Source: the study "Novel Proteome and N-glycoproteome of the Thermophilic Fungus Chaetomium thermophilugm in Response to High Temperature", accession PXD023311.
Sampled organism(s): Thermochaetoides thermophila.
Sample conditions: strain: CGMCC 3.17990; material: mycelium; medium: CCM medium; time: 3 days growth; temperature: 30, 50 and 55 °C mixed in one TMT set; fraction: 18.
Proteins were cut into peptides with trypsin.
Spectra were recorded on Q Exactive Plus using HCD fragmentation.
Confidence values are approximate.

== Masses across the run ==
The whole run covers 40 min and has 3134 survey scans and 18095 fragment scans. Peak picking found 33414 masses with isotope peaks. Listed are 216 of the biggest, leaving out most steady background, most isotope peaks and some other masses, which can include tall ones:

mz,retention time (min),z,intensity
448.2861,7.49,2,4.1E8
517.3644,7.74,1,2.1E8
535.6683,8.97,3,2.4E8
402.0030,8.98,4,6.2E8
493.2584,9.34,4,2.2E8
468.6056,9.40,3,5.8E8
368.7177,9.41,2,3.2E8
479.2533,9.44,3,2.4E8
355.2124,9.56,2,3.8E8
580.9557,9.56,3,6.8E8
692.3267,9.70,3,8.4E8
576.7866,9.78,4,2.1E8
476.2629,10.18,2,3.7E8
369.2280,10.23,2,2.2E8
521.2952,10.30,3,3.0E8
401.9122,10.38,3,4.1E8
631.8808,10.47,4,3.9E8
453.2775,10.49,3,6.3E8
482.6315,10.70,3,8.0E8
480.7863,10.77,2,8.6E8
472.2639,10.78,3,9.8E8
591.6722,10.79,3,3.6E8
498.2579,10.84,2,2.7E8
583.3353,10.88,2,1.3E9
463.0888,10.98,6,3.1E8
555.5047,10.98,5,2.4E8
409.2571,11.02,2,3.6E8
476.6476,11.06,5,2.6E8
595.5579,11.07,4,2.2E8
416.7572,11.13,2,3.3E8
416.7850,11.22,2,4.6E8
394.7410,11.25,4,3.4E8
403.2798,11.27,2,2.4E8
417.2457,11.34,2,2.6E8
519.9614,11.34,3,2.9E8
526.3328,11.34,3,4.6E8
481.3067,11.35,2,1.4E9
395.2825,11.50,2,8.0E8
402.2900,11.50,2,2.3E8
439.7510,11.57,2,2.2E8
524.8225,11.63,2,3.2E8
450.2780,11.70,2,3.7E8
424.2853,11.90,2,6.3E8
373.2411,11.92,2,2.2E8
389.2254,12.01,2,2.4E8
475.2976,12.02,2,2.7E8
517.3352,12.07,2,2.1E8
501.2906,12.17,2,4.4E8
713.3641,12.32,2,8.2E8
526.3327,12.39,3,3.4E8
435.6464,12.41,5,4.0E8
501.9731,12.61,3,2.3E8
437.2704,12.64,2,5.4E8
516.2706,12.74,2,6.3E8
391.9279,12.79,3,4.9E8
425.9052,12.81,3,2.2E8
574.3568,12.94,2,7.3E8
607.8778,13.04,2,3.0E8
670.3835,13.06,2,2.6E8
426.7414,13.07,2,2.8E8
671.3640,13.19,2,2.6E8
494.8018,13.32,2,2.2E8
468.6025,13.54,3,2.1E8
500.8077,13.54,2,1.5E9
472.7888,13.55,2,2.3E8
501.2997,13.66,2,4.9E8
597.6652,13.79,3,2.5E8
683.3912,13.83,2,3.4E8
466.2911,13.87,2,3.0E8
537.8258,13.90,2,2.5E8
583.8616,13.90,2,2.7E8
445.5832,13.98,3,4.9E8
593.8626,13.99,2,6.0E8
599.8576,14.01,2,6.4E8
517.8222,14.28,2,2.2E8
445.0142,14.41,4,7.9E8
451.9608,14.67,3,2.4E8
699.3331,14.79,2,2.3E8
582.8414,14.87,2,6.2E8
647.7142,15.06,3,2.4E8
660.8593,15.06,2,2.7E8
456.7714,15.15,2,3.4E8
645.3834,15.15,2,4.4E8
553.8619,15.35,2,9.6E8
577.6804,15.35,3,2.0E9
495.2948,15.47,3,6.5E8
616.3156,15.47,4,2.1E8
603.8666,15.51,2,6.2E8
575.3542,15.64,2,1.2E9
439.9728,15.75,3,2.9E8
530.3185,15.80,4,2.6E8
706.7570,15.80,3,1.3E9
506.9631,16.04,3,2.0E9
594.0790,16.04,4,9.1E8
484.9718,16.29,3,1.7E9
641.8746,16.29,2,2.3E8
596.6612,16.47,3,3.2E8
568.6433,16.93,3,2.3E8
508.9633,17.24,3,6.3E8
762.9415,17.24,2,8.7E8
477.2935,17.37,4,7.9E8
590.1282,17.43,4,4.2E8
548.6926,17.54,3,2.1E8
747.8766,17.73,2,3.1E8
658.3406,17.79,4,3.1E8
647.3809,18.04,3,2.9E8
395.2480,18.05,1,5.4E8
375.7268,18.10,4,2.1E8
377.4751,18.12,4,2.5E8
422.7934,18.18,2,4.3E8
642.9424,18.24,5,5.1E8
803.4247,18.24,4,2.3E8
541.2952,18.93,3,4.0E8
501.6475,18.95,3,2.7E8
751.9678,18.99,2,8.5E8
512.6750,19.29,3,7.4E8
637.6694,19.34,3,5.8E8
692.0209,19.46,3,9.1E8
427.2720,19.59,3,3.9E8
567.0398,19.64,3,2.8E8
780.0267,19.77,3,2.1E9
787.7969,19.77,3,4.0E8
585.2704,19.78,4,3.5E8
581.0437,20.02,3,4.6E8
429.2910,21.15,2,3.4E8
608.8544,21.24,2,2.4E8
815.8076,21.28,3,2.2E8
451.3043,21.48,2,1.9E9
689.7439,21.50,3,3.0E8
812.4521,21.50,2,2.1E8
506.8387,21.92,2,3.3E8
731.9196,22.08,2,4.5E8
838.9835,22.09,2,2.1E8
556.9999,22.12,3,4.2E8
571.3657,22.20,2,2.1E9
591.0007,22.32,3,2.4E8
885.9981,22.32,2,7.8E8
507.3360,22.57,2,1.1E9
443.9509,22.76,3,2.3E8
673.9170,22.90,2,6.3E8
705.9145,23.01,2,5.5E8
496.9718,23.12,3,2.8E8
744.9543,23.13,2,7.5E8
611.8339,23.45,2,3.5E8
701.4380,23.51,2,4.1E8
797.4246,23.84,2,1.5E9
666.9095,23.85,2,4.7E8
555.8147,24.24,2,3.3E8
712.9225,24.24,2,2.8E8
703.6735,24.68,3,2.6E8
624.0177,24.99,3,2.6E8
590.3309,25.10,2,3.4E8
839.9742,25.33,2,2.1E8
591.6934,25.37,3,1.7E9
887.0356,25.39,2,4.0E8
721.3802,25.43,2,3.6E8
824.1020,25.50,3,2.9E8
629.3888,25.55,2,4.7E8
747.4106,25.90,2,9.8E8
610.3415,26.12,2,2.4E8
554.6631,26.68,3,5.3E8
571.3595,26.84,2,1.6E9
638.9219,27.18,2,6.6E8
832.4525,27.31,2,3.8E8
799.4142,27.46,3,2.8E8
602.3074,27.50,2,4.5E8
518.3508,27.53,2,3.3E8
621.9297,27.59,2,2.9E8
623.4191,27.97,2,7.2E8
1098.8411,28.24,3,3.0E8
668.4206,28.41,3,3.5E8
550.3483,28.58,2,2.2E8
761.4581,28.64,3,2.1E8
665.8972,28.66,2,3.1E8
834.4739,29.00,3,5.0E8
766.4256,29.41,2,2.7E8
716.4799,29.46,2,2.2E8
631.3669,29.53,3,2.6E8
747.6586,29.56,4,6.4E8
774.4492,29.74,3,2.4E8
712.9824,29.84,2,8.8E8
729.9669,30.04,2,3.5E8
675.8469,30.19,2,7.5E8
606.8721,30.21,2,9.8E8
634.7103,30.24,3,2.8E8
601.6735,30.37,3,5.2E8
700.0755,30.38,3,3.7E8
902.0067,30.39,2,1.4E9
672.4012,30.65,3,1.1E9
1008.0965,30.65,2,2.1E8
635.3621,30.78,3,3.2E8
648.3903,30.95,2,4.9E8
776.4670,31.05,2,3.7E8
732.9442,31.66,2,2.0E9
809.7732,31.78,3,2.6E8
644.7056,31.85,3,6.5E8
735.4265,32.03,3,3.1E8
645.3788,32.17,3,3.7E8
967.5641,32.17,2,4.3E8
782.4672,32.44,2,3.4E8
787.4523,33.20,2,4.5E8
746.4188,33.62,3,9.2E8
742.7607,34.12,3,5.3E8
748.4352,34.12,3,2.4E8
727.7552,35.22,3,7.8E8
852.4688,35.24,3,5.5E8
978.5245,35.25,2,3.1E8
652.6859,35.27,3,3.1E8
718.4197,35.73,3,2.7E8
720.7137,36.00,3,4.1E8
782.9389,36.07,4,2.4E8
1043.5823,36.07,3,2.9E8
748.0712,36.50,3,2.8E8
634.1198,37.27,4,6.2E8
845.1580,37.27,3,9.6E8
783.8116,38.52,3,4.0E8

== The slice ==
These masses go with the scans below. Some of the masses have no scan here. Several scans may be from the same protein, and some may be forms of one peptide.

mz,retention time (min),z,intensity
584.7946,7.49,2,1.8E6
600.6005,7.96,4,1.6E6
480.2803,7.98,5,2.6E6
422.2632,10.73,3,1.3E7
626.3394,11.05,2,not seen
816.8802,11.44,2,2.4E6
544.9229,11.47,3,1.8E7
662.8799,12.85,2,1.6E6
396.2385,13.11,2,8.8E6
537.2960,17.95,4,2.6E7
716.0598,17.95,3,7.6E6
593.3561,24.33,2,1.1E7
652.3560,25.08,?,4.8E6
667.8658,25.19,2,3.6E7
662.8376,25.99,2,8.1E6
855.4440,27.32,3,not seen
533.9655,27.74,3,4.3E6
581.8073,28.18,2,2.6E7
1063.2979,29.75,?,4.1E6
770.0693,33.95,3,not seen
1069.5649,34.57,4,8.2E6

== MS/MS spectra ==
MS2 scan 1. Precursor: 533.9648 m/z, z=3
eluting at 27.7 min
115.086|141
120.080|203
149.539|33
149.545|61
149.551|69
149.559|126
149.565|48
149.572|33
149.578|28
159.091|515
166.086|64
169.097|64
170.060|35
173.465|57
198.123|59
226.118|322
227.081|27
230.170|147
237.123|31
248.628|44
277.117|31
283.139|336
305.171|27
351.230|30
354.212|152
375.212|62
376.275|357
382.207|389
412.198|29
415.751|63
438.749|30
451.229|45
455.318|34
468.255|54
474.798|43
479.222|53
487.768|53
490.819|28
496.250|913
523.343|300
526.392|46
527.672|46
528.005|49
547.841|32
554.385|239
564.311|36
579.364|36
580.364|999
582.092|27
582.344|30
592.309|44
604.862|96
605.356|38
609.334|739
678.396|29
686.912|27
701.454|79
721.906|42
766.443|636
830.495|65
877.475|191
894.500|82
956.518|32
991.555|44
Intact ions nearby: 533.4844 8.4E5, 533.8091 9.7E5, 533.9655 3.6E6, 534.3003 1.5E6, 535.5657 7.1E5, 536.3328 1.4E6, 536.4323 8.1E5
Matched peaks: none
What it could be: none found

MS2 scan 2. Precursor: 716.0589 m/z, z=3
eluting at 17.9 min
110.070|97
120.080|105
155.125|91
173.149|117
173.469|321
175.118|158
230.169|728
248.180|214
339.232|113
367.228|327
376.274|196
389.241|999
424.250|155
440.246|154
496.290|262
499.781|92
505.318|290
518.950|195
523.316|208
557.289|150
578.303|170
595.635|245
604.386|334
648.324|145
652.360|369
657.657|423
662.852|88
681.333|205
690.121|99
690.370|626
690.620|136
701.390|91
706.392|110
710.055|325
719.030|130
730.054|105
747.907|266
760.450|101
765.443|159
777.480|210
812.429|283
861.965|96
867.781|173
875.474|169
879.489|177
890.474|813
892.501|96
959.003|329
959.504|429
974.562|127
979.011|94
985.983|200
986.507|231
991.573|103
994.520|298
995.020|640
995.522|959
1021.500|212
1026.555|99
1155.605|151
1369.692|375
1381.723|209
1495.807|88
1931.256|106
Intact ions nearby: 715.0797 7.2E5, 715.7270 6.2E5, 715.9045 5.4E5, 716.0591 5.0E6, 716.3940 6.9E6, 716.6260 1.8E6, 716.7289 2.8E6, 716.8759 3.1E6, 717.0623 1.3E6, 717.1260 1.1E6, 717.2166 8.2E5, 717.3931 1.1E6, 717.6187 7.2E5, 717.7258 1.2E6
Matched peaks: y(1) 175.118, y(5) 777.480, y(5) 2+ 389.241, y(6) 892.501, y(7) 991.573, y(7) 2+ 496.290, y(10) 2+ 662.852, y(11) 1381.723, y(12) 2+ 747.907, y(13) 2+ 812.429, y(14) 2+ 861.965, y(15) 2+ 890.474, b(1) 367.228, b(2) 424.250, b(3) 523.316, b(4) 652.360, b(5) 765.443, b(7) 879.489, b(7) 2+ 440.246, b(8) 1026.555, b(9) 1155.605, b(9) 2+ 578.303, b(11) 1369.692, y(5)-NH3 760.450, y(6)-NH3 875.474, a(1) 339.232, prec-H2O 3+ 710.055, immonium H 110.070, immonium F 120.080, cleaved tag 230.169
What it could be:
* [TMT6plex]-HGVEIGGFEVDSTGK[TMT6plex]R | confident
Source protein: Nicotinate-nucleotide pyrophosphorylase [carboxylating] (CTHT_0014810, G0S1U1, Chaetomium thermophilum)

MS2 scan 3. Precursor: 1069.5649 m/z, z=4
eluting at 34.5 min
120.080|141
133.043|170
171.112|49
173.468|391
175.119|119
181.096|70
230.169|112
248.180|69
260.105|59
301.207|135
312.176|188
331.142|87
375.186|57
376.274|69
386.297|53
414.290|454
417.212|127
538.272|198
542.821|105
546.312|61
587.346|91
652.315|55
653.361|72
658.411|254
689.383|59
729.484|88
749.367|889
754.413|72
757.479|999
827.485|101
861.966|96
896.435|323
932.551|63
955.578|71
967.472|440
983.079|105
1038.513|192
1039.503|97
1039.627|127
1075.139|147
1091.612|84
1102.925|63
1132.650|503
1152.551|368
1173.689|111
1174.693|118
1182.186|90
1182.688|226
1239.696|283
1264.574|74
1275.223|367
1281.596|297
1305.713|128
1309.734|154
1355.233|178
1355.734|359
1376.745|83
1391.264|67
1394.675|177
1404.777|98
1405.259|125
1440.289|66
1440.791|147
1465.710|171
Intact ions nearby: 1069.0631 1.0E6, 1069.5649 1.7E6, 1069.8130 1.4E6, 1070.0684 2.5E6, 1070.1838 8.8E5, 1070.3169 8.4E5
Matched peaks: none
What it could be: no peptide assigned
Several fragments fit a peptide of similar m/z: [TMT6plex]-ALPFVPTFAPNIRPLTIADVDAC[Carbamidomethyl]VALENAAFPNPEHR (4+, m/z 1069.06): y(1) 175.119, y(2) 312.176, b(2) 414.290, y(4) 538.272, y(5) 652.315, b(4) 658.411, y(6) 749.367, b(5) 757.479, y(7) 896.435, b(7) 955.578, y(8) 967.472, y(9) 1038.513, y(10) 1152.551, b(9) 1173.689, y(11) 1281.596, y(12) 1394.675, y(13) 1465.710

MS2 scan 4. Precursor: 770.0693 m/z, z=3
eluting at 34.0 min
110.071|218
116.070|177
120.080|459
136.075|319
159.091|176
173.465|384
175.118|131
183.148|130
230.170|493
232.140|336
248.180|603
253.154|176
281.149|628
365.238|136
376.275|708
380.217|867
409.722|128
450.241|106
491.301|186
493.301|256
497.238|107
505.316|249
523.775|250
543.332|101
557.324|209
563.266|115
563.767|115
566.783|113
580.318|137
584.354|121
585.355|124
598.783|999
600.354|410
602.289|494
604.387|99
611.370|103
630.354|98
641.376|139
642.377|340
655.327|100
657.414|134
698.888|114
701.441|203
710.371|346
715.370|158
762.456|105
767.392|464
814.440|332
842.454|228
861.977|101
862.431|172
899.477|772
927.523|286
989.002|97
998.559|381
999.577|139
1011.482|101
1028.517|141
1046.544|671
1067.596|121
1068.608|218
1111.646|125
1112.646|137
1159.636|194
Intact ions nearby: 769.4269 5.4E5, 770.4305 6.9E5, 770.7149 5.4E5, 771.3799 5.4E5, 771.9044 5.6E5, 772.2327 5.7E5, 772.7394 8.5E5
Matched peaks: y(1) 175.118, y(2) 232.140, y(6) 602.289, y(7) 715.370, y(8) 814.440, y(9) 927.523, y(10) 998.559, y(11) 1111.646, b(4) 710.371, b(5) 767.392, b(7) 1011.482, immonium F 120.080, cleaved tag 230.170, y(11) isotope 1112.646
What it could be:
* [TMT6plex]-AFFDGPM[Oxidation]NALAIVLPASN[Deamidated]GR selected as M+1 | possible
Source protein: Nicotinate-nucleotide pyrophosphorylase [carboxylating] (CTHT_0014810, G0S1U1, Chaetomium thermophilum), if the peptide is right

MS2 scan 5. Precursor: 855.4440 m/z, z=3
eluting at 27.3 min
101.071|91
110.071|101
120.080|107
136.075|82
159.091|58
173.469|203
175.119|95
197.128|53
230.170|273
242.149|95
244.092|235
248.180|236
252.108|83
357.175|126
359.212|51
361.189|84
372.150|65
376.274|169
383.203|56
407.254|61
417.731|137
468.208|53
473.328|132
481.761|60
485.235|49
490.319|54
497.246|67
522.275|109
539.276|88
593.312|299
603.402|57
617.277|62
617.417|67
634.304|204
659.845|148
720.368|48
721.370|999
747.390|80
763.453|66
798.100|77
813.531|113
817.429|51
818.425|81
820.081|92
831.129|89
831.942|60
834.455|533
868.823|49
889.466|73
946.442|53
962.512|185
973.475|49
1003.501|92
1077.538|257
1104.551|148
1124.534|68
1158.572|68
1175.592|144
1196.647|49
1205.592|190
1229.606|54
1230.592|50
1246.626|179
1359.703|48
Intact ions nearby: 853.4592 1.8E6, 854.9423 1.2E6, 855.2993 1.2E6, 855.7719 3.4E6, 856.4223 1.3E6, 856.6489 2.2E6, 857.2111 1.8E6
Matched peaks: y(3) 383.203, y(4) 497.246, y(5) 634.304, y(6) 747.390, y(7) 818.425, y(8) 889.466, y(9) 1003.501, y(10) 1104.551, y(11) 1175.592, y(12) 1246.626, y(13) 1359.703, b(1) 359.212, b(2) 522.275, b(3) 593.312, b(4) 721.370, b(5) 834.455, b(6) 962.512, b(7) 1077.538, b(8) 1205.592, y(5)-NH3 617.277, y(11)-NH3 1158.572, y(12)-NH3 1229.606, b(5)-NH3 817.429, int QL 242.149, int QD 244.092, int HN 252.108, int LQD 357.175, int QDQ 372.150, int QLQD 485.235, immonium Q 101.071, immonium H 110.071, immonium Y 136.075, cleaved tag 230.170
What it could be:
* [TMT6plex]-EYAQLQDQLAATNAAIHNHNL | probable
Source protein: RNA binding protein (CTHT_0023360, G0S4S5, Chaetomium thermophilum)

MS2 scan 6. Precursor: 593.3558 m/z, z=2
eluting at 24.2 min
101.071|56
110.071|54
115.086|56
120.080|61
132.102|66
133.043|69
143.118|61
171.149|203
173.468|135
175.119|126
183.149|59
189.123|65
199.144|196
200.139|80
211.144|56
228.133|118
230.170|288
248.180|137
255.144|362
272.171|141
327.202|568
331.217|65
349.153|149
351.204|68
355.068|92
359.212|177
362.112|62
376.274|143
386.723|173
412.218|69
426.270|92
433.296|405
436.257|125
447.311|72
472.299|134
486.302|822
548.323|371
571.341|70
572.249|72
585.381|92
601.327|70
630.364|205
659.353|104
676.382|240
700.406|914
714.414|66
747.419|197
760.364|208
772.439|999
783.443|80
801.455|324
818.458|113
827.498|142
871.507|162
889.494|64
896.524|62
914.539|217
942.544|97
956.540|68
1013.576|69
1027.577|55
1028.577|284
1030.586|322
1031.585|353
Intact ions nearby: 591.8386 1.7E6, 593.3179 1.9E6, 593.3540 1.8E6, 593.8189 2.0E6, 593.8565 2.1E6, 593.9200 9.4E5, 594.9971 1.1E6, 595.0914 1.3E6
Matched peaks: y(1) 175.119, y(2) 272.171, y(4) 486.302, y(5) 601.327, y(6) 714.414, y(7) 827.498, b(1) 359.212, b(2) 472.299, b(3) 585.381, b(4) 700.406, b(5) 801.455, b(6) 914.539, y(2)-NH3 255.144, b(5)-H2O 783.443, b(6)-H2O 896.524, a(1) 331.217, cleaved tag 230.170
What it could be:
* [TMT6plex]-ELLDTLPR | confident
Source protein: Nicotinate-nucleotide pyrophosphorylase [carboxylating] (CTHT_0014810, G0S1U1, Chaetomium thermophilum)

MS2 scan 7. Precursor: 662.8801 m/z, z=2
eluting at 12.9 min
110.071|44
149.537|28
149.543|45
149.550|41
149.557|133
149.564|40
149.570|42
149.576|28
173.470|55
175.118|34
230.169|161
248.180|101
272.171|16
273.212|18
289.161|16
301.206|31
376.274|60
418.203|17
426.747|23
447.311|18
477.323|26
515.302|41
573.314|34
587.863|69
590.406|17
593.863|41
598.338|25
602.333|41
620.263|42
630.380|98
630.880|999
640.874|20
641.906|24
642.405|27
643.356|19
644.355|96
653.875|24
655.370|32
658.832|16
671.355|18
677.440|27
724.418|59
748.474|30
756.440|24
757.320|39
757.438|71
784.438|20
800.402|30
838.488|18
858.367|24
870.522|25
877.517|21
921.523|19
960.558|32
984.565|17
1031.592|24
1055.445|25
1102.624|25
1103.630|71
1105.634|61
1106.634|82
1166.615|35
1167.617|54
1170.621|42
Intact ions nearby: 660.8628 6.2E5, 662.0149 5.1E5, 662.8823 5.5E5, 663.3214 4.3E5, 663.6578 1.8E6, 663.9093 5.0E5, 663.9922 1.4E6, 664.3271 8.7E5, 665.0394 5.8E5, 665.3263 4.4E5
Matched peaks: y(1) 376.274, y(2) 477.323, y(3) 590.406, y(4) 677.440, y(5) 748.474, y(6) 877.517, b(1) 301.206, y(7)-CH4SO 960.558, b(5)-CH4SO 671.355, b(6)-CH4SO 784.438, a(1) 273.212, prec-CH4SO 2+ 630.880, prec-H2O 2+ 653.875, cleaved tag 230.169
What it could be:
* [TMT6plex]-AM[Oxidation]EASLTK[TMT6plex] | probable
Source protein: Serine/threonine-protein kinase MEC1 (CTHT_0014570, G0S1R8, Chaetomium thermophilum)

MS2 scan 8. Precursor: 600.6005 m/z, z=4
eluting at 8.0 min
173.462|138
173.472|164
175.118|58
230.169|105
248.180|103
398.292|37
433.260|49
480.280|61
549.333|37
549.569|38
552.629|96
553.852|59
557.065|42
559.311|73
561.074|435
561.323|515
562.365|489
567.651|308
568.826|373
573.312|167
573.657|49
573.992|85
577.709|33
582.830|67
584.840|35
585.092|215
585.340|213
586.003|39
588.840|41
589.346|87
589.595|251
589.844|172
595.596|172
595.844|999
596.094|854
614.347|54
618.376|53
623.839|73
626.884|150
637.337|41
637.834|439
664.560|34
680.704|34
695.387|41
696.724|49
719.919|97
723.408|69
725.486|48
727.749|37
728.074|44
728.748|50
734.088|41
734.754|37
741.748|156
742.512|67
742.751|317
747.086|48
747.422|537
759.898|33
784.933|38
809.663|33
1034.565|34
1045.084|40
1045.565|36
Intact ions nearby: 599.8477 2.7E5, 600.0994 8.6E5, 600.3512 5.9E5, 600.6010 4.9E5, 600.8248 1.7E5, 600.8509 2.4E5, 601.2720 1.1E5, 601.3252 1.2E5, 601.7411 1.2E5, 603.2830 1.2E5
Matched peaks: y(1) 175.118, y(4) 742.512, y(7) 2+ 562.365, y(8) 2+ 626.884, y(10) 2+ 719.919, b(5) 2+ 480.280, b(7) 2+ 573.312, b(8) 2+ 637.834, b(11) 3+ 552.629, y(4)-NH3 725.486, y(7)-NH3 2+ 553.852, y(8)-NH3 2+ 618.376, prec-H2O 4+ 595.596, prec-NH3 4+ 595.844, cleaved tag 230.169, prec-NH3 4+ isotope 596.094
What it could be:
* [TMT6plex]-GK[TMT6plex]GEEGEEPQRPLK[TMT6plex]R selected as M+2 | likely
Source protein: DUF155 domain-containing protein (CTHT_0058980, G0SD01, Chaetomium thermophilum), if the peptide is right

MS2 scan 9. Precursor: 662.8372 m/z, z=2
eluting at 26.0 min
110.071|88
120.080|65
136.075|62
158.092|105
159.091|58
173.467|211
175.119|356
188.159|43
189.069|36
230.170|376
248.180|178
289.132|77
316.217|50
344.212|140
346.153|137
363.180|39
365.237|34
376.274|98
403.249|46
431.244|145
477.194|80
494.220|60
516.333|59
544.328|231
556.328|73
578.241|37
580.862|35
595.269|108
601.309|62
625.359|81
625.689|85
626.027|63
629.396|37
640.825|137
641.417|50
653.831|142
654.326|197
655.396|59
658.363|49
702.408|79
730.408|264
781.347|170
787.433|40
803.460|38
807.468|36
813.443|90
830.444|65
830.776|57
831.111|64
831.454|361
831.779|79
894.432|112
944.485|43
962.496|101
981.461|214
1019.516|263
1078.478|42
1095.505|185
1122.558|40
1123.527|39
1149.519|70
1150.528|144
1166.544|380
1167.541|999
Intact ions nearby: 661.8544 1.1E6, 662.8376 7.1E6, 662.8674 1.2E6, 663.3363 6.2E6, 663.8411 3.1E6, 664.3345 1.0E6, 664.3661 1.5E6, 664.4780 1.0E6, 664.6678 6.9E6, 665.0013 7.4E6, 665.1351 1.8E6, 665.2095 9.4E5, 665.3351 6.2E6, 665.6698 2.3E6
Matched peaks: y(1) 175.119, y(3) 363.180, y(4) 494.220, y(5) 595.269, y(6) 781.347, y(7) 894.432, y(8) 981.461, b(1) 344.212, b(2) 431.244, b(3) 544.328, b(4) 730.408, b(5) 831.454, b(6) 962.496, b(7) 1019.516, y(1)-NH3 158.092, y(2)-NH3 289.132, y(3)-NH3 346.153, y(4)-NH3 477.194, y(5)-NH3 578.241, b(5)-H2O 813.443, b(6)-H2O 944.485, a(1) 316.217, a(2) 403.249, a(3) 516.333, a(4) 702.408, a(5) 803.460, prec-H2O 2+ 653.831, prec-NH3 2+ 654.326, int MG 189.069, immonium W 159.091, cleaved tag 230.170
What it could be:
* [TMT6plex]-NSLWTMGMR | confident
Source protein: Gylcosyl hydrolase 115 C-terminal domain-containing protein (CTHT_0018210, G0S2R7, Chaetomium thermophilum)

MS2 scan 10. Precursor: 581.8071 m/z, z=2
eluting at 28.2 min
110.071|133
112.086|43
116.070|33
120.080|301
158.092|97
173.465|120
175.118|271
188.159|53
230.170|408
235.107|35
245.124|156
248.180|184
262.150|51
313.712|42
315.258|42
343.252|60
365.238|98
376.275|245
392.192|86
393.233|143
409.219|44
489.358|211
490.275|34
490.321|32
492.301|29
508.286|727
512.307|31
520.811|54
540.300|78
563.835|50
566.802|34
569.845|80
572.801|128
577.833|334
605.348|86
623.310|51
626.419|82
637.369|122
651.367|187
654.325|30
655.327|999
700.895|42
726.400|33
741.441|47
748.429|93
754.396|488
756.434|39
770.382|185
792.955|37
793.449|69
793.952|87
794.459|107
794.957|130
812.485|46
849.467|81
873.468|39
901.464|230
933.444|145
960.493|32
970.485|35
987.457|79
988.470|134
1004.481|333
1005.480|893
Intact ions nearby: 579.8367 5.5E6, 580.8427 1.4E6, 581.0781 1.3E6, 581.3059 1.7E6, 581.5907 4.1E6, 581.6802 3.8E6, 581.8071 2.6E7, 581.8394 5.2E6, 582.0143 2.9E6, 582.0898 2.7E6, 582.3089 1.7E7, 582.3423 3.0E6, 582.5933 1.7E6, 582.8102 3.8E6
Matched peaks: y(1) 175.118, y(2) 262.150, y(3) 409.219, y(4) 508.286, y(5) 623.310, y(6) 770.382, b(1) 393.233, b(2) 540.300, b(3) 655.327, b(4) 754.396, b(5) 901.464, y(1)-NH3 158.092, y(2)-NH3 245.124, y(3)-NH3 392.192, y(4)-H2O 490.275, b(6)-H2O 970.485, a(1) 365.238, a(2) 512.307, a(4) 726.400, a(5) 873.468, prec-H2O 2+ 572.801, int FS 235.107, immonium R-NH3 112.086, immonium F 120.080, cleaved tag 230.170
What it could be:
* [TMT6plex]-YFDVFSR | confident
Source protein: Gylcosyl hydrolase 115 C-terminal domain-containing protein (CTHT_0018210, G0S2R7, Chaetomium thermophilum)

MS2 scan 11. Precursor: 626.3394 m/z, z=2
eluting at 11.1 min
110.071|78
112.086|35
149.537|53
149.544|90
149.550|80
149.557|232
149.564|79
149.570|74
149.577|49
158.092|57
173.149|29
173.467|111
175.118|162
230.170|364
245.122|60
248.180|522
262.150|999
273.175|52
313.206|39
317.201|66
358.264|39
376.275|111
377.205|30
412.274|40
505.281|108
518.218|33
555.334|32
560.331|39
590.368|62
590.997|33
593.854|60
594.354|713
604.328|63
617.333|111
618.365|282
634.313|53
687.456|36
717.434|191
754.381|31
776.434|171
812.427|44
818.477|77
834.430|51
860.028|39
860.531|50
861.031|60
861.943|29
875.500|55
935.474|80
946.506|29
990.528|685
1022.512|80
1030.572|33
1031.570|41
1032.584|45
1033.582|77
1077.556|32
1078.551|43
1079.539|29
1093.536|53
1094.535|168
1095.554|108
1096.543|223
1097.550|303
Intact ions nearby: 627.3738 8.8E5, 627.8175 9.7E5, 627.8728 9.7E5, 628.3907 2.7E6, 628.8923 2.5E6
Matched peaks: y(1) 175.118, y(2) 262.150, y(6) 634.313, y(8) 834.430, y(9) 935.474, b(1) 317.201, b(3) 505.281, b(4) 618.365, b(5) 717.434, b(6) 818.477, b(7) 875.500, b(8) 990.528, b(9) 1077.556, y(1)-NH3 158.092, y(2)-NH3 245.122, y(5)-NH3 518.218, a(4) 590.368, prec-H2O 2+ 617.333, immonium R-NH3 112.086, cleaved tag 230.170, b(9) isotope 1078.551
What it could be:
* [TMT6plex]-STSIVTGDSR | confident
Source protein: Cytoplasmic tRNA 2-thiolation protein 1 (NCS6, G0SAK0, Chaetomium thermophilum)

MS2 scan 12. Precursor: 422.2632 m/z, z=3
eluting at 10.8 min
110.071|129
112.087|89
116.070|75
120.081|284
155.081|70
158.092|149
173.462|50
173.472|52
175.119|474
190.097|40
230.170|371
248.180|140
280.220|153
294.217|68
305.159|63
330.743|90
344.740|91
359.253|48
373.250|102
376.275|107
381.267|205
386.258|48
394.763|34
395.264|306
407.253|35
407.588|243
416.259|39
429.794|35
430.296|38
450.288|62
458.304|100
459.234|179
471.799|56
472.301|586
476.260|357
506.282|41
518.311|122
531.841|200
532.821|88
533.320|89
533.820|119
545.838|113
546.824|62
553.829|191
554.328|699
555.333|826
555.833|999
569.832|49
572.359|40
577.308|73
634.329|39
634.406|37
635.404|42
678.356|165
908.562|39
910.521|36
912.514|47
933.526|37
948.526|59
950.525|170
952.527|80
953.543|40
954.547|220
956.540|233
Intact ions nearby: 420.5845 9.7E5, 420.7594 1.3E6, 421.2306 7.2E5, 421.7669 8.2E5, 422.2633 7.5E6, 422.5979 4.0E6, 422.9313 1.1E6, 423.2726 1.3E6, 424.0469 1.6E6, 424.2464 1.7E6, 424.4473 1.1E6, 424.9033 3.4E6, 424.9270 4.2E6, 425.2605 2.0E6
Matched peaks: y(1) 175.119, y(4) 476.260, y(5) 577.308, y(6) 678.356, b(1) 2+ 294.217, b(2) 2+ 344.740, b(3) 2+ 395.264, b(5) 2+ 472.301, b(6) 2+ 545.838, y(1)-NH3 158.092, y(2)-NH3 305.159, y(4)-NH3 459.234, b(3)-H2O 2+ 386.258, prec-H2O 3+ 416.259, immonium R-NH3 112.087, immonium F 120.081, cleaved tag 230.170
What it could be:
* [TMT6plex]-K[TMT6plex]TTPGFR | confident
Source protein: Nicotinate-nucleotide pyrophosphorylase [carboxylating] (CTHT_0014810, G0S1U1, Chaetomium thermophilum)

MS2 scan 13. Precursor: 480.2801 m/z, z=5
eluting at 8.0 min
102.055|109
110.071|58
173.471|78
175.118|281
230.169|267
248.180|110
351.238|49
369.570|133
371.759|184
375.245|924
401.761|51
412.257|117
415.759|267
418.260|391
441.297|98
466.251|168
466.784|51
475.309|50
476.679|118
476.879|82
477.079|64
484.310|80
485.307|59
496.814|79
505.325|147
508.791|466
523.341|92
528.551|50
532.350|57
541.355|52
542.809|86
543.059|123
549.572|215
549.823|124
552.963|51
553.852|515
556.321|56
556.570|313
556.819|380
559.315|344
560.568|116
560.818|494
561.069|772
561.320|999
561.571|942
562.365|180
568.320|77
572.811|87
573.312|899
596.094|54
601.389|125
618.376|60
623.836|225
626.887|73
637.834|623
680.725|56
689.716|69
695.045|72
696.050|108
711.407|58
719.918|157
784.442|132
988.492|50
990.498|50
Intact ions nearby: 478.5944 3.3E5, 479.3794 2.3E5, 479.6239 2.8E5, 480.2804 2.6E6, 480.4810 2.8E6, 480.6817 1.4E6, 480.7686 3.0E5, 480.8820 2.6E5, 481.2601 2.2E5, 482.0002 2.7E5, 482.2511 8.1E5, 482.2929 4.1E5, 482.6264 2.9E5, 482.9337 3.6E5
Matched peaks: y(1) 175.118, y(4) 2+ 371.759, y(7) 2+ 562.365, y(7) 3+ 375.245, y(8) 2+ 626.887, y(8) 3+ 418.260, y(10) 2+ 719.918, y(11) 2+ 784.442, b(3) 2+ 351.238, b(4) 2+ 415.759, b(6) 2+ 508.791, b(7) 2+ 573.312, b(8) 2+ 637.834, y(5)-NH3 2+ 441.297, y(6)-NH3 2+ 505.325, y(7)-NH3 2+ 553.852, y(8)-NH3 2+ 618.376, y(10)-NH3 2+ 711.407, prec-H2O 5+ 476.679, prec-NH3 5+ 476.879, immonium E 102.055, cleaved tag 230.169, prec-NH3 5+ isotope 477.079
What it could be:
* [TMT6plex]-GK[TMT6plex]GEEGEEPQRPLK[TMT6plex]R | probable
Source protein: DUF155 domain-containing protein (CTHT_0058980, G0SD01, Chaetomium thermophilum)

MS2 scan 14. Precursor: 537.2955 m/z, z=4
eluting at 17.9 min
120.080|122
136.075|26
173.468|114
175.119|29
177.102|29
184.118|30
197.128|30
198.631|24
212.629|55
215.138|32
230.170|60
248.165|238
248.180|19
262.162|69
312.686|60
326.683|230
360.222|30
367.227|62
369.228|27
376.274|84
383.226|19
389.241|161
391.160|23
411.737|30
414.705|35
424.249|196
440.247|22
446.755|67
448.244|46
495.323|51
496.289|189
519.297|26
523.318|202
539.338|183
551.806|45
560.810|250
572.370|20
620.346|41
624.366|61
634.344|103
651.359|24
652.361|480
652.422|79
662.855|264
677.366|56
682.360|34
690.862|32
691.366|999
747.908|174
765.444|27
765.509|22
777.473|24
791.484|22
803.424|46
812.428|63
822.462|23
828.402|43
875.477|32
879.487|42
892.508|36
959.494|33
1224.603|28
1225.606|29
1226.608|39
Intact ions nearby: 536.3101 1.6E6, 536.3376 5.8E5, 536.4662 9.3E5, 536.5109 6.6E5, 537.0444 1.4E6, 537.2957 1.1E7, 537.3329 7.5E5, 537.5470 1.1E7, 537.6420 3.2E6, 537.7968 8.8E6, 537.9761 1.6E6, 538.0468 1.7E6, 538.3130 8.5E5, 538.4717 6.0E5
The same neutral mass as scan 2, at another charge and at about the same time. Recurring here: that scan's y(1), y(5), y(5) 2+, y(6), y(7) 2+, y(10) 2+, y(12) 2+ and y(13) 2+.
Matched peaks: y(1) 175.119, y(5) 777.473, y(5) 2+ 389.241, y(6) 892.508, y(6) 2+ 446.755, y(7) 2+ 496.289, y(8) 2+ 560.810, y(9) 2+ 634.344, y(10) 2+ 662.855, y(11) 2+ 691.366, y(12) 2+ 747.908, y(13) 2+ 812.428, b(1) 367.227, b(1) 2+ 184.118, b(2) 424.249, b(2) 2+ 212.629, b(3) 523.318, b(3) 2+ 262.162, b(4) 652.361, b(4) 2+ 326.683, b(5) 765.444, b(5) 2+ 383.226, b(6) 822.462, b(6) 2+ 411.737, b(7) 879.487, b(7) 2+ 440.247, y(3)-NH3 572.370, y(6)-NH3 875.477, y(8)-H2O 2+ 551.806, y(11)-H2O 2+ 682.360, y(13)-H2O 2+ 803.424, a(3) 495.323, a(4) 624.366, int GGFE 391.160, immonium F 120.080, cleaved tag 230.170
What it could be:
* [TMT6plex]-HGVEIGGFEVDSTGK[TMT6plex]R | confident
Source protein: Nicotinate-nucleotide pyrophosphorylase [carboxylating] (CTHT_0014810, G0S1U1, Chaetomium thermophilum)

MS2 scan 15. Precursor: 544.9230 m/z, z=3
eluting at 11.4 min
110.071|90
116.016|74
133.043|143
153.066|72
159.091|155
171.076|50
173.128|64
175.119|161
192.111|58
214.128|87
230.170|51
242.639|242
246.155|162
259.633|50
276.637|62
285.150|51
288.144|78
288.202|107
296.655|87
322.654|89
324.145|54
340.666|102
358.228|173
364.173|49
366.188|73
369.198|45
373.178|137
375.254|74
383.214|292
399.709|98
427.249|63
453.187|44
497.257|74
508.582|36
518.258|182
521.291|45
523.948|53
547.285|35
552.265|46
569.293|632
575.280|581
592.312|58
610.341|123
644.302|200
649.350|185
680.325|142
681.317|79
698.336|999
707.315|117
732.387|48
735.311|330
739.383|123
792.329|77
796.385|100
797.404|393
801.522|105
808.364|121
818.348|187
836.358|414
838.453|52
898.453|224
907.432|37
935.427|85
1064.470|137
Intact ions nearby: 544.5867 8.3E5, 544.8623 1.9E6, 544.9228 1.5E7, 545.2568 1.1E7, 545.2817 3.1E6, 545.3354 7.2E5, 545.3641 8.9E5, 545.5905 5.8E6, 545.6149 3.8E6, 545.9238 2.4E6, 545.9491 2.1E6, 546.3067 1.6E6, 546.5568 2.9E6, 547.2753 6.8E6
Matched peaks: y(1) 175.119, y(2) 246.155, y(3) 383.214, y(3) 2+ 192.111, y(4) 569.293, y(4) 2+ 285.150, y(5) 698.336, y(6) 797.404, y(7) 898.453, b(1) 358.228, b(2) 518.258, b(3) 575.280, b(4) 735.311, b(5) 836.358, b(6) 935.427, b(7) 1064.470, y(3)-NH3 366.188, y(4)-NH3 552.265, y(4)-NH3 2+ 276.637, y(5)-H2O 680.325, y(5)-H2O 2+ 340.666, b(5)-H2O 818.348, a(3) 547.285, a(4) 707.315, a(5) 808.364, a(6) 907.432, int WH 324.145, int EWH 453.187, immonium H 110.071, immonium C(cam) 133.043, immonium W 159.091, cleaved tag 230.170
What it could be:
* [TMT6plex]-QC[Carbamidomethyl]GC[Carbamidomethyl]TVEWHAR | confident
Source protein: Nicotinate-nucleotide pyrophosphorylase [carboxylating] (CTHT_0014810, G0S1U1, Chaetomium thermophilum)
Apparently also in the isolation window: [TMT6plex]-QYAGM[Oxidation]VELQHGR (3+, m/z 545.28): y(3) 369.198, y(4) 497.257, b(2) 521.291, y(5) 610.341, b(4) 649.350, y(6) 739.383, b(5) 796.385, y(7) 838.453

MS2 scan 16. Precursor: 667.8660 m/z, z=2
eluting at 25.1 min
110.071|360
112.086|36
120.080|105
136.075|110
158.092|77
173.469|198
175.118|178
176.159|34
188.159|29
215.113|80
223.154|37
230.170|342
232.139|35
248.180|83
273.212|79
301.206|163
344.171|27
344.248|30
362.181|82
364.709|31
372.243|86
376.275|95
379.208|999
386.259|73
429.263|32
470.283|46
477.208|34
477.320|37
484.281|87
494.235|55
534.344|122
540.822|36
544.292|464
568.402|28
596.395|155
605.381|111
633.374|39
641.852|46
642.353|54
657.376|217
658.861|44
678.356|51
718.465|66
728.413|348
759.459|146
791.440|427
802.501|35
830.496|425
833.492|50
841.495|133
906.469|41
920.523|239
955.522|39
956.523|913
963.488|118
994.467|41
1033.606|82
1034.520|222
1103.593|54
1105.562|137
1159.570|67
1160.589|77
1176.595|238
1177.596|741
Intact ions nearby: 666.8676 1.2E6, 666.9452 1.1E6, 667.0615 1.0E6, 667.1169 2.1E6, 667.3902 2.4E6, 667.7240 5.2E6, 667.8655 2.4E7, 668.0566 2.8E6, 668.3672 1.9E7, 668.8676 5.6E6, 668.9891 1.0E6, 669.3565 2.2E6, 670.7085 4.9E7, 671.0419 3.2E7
Matched peaks: y(1) 175.118, y(2) 232.139, y(3) 379.208, y(4) 494.235, y(6) 678.356, y(7) 791.440, y(8) 906.469, y(9) 963.488, y(10) 1034.520, b(1) 301.206, b(2) 372.243, b(3) 429.263, b(4) 544.292, b(5) 657.376, b(6) 728.413, b(7) 841.495, b(8) 956.523, b(9) 1103.593, y(1)-NH3 158.092, y(2)-NH3 215.113, y(3)-NH3 362.181, y(4)-NH3 477.208, a(1) 273.212, a(2) 344.248, prec-H2O 2+ 658.861, immonium R-NH3 112.086, immonium F 120.080, cleaved tag 230.170
What it could be:
* [TMT6plex]-AAGDLALDFGR | confident
Source protein: Gylcosyl hydrolase 115 C-terminal domain-containing protein (CTHT_0018210, G0S2R7, Chaetomium thermophilum)

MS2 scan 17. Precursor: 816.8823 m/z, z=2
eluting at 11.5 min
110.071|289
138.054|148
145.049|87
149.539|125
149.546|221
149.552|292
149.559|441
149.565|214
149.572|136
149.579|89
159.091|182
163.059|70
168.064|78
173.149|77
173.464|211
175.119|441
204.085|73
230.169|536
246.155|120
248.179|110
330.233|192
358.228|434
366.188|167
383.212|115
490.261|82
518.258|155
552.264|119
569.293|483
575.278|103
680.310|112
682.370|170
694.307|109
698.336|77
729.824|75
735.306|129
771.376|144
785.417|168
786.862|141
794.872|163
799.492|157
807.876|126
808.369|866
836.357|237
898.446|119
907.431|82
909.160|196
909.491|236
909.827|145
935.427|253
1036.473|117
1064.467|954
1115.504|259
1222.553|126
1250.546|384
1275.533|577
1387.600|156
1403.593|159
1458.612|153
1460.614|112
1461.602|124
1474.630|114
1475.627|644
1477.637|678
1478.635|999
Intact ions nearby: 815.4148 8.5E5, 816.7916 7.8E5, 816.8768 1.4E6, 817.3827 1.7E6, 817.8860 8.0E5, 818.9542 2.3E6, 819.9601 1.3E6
Same neutral mass as scan 15, at another charge and at about the same time. The peaks in common include that scan's b(6), b(7), y(1), y(2), y(3), y(4), y(5) and y(7).
Matched peaks: y(1) 175.119, y(2) 246.155, y(3) 383.212, y(4) 569.293, y(5) 698.336, y(7) 898.446, y(9) 1115.504, y(10) 1275.533, b(1) 358.228, b(2) 518.258, b(3) 575.278, b(4) 735.306, b(5) 836.357, b(6) 935.427, b(7) 1064.467, b(8) 1250.546, b(9) 1387.600, b(9) 2+ 694.307, b(10) 2+ 729.824, y(3)-NH3 366.188, y(4)-NH3 552.264, a(1) 330.233, a(2) 490.261, a(6) 907.431, a(7) 1036.473, a(8) 1222.553, prec-H2O 2+ 807.876, prec-NH3 2+ 808.369, immonium H 110.071, immonium W 159.091, cleaved tag 230.169
What it could be:
* [TMT6plex]-QC[Carbamidomethyl]GC[Carbamidomethyl]TVEWHAR | confident
Source protein: Nicotinate-nucleotide pyrophosphorylase [carboxylating] (CTHT_0014810, G0S1U1, Chaetomium thermophilum)

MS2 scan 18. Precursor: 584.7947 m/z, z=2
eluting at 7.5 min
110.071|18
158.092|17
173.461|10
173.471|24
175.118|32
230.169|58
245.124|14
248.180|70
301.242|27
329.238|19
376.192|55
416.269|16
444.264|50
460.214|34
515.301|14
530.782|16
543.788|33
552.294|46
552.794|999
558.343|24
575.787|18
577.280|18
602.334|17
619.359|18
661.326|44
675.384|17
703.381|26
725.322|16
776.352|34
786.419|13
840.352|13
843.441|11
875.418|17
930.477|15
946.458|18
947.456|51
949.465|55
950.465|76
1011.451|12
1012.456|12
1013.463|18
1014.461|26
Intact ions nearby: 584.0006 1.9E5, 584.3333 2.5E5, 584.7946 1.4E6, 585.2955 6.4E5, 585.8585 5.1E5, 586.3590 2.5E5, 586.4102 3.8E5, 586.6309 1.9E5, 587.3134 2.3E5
Matched peaks: y(1) 175.118, y(7) 725.322, y(8) 840.352, b(1) 329.238, b(2) 444.264, b(3) 515.301, b(4) 602.334, b(5) 703.381, y(1)-NH3 158.092, y(2)-NH3 245.124, y(7)-CH4SO 661.326, y(8)-CH4SO 776.352, b(6)-CH4SO 786.419, b(7)-CH4SO 843.441, a(1) 301.242, a(2) 416.269, a(5) 675.384, prec-CH4SO 2+ 552.794, prec-H2O 2+ 575.787, cleaved tag 230.169
What it could be:
* [TMT6plex]-VDASTM[Oxidation]GSR | probable
Source protein: Serine/threonine-protein kinase MEC1 (CTHT_0014570, G0S1R8, Chaetomium thermophilum)

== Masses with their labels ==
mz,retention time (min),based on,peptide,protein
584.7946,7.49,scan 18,[TMT6plex]-VDASTM[Oxidation]GSR,Serine/threonine-protein kinase MEC1 (G0S1R8)
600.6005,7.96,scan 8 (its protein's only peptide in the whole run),[TMT6plex]-GK[TMT6plex]GEEGEEPQRPLK[TMT6plex]R selected as M+2 (uncertain),"DUF155 domain-containing protein (G0SD01), if the peptide is right (rests on one peptide)"
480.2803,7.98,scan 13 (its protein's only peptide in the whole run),[TMT6plex]-GK[TMT6plex]GEEGEEPQRPLK[TMT6plex]R,DUF155 domain-containing protein (G0SD01) (rests on one peptide)
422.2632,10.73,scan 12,[TMT6plex]-K[TMT6plex]TTPGFR,Nicotinate-nucleotide pyrophosphorylase [carboxylating] (G0S1U1)
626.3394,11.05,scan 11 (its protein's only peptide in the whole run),[TMT6plex]-STSIVTGDSR,NCS6 (rests on one peptide)
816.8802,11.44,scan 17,[TMT6plex]-QC[Carbamidomethyl]GC[Carbamidomethyl]TVEWHAR,Nicotinate-nucleotide pyrophosphorylase [carboxylating] (G0S1U1)
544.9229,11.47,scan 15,[TMT6plex]-QC[Carbamidomethyl]GC[Carbamidomethyl]TVEWHAR,Nicotinate-nucleotide pyrophosphorylase [carboxylating] (G0S1U1)
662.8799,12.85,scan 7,[TMT6plex]-AM[Oxidation]EASLTK[TMT6plex],Serine/threonine-protein kinase MEC1 (G0S1R8)
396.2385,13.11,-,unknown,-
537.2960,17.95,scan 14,[TMT6plex]-HGVEIGGFEVDSTGK[TMT6plex]R,Nicotinate-nucleotide pyrophosphorylase [carboxylating] (G0S1U1)
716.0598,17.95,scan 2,[TMT6plex]-HGVEIGGFEVDSTGK[TMT6plex]R,Nicotinate-nucleotide pyrophosphorylase [carboxylating] (G0S1U1)
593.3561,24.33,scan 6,[TMT6plex]-ELLDTLPR,Nicotinate-nucleotide pyrophosphorylase [carboxylating] (G0S1U1)
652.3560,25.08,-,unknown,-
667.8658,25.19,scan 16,[TMT6plex]-AAGDLALDFGR,Gylcosyl hydrolase 115 C-terminal domain-containing protein (G0S2R7)
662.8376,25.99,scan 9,[TMT6plex]-NSLWTMGMR,Gylcosyl hydrolase 115 C-terminal domain-containing protein (G0S2R7)
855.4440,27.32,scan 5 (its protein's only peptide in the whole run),[TMT6plex]-EYAQLQDQLAATNAAIHNHNL,RNA binding protein (G0S4S5) (rests on one peptide)
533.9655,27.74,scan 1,unknown,-
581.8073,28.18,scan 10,[TMT6plex]-YFDVFSR,Gylcosyl hydrolase 115 C-terminal domain-containing protein (G0S2R7)
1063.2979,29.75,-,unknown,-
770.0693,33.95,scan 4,[TMT6plex]-AFFDGPM[Oxidation]NALAIVLPASN[Deamidated]GR selected as M+1 (uncertain),"Nicotinate-nucleotide pyrophosphorylase [carboxylating] (G0S1U1), if the peptide is right"
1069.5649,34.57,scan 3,unknown,-

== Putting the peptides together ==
- Scans 2, 6, 12, 14, 15 and 17: 4 peptides of Nicotinate-nucleotide pyrophosphorylase [carboxylating] (CTHT_0014810, G0S1U1, Chaetomium thermophilum). These scans cover residues 298-305, 826-841, 958-968 and 1034-1040 of its 1194 residues. Scan 4 may belong here too.
- Scans 7 and 18: 2 peptides of Serine/threonine-protein kinase MEC1 (CTHT_0014570, G0S1R8, Chaetomium thermophilum). These scans cover residues 281-289 and 402-409 of its 2963 residues.
- Scans 9, 10 and 16: 3 peptides of Gylcosyl hydrolase 115 C-terminal domain-containing protein (CTHT_0018210, G0S2R7, Chaetomium thermophilum). These scans cover residues 60-70, 355-363 and 754-760 of its 1073 residues.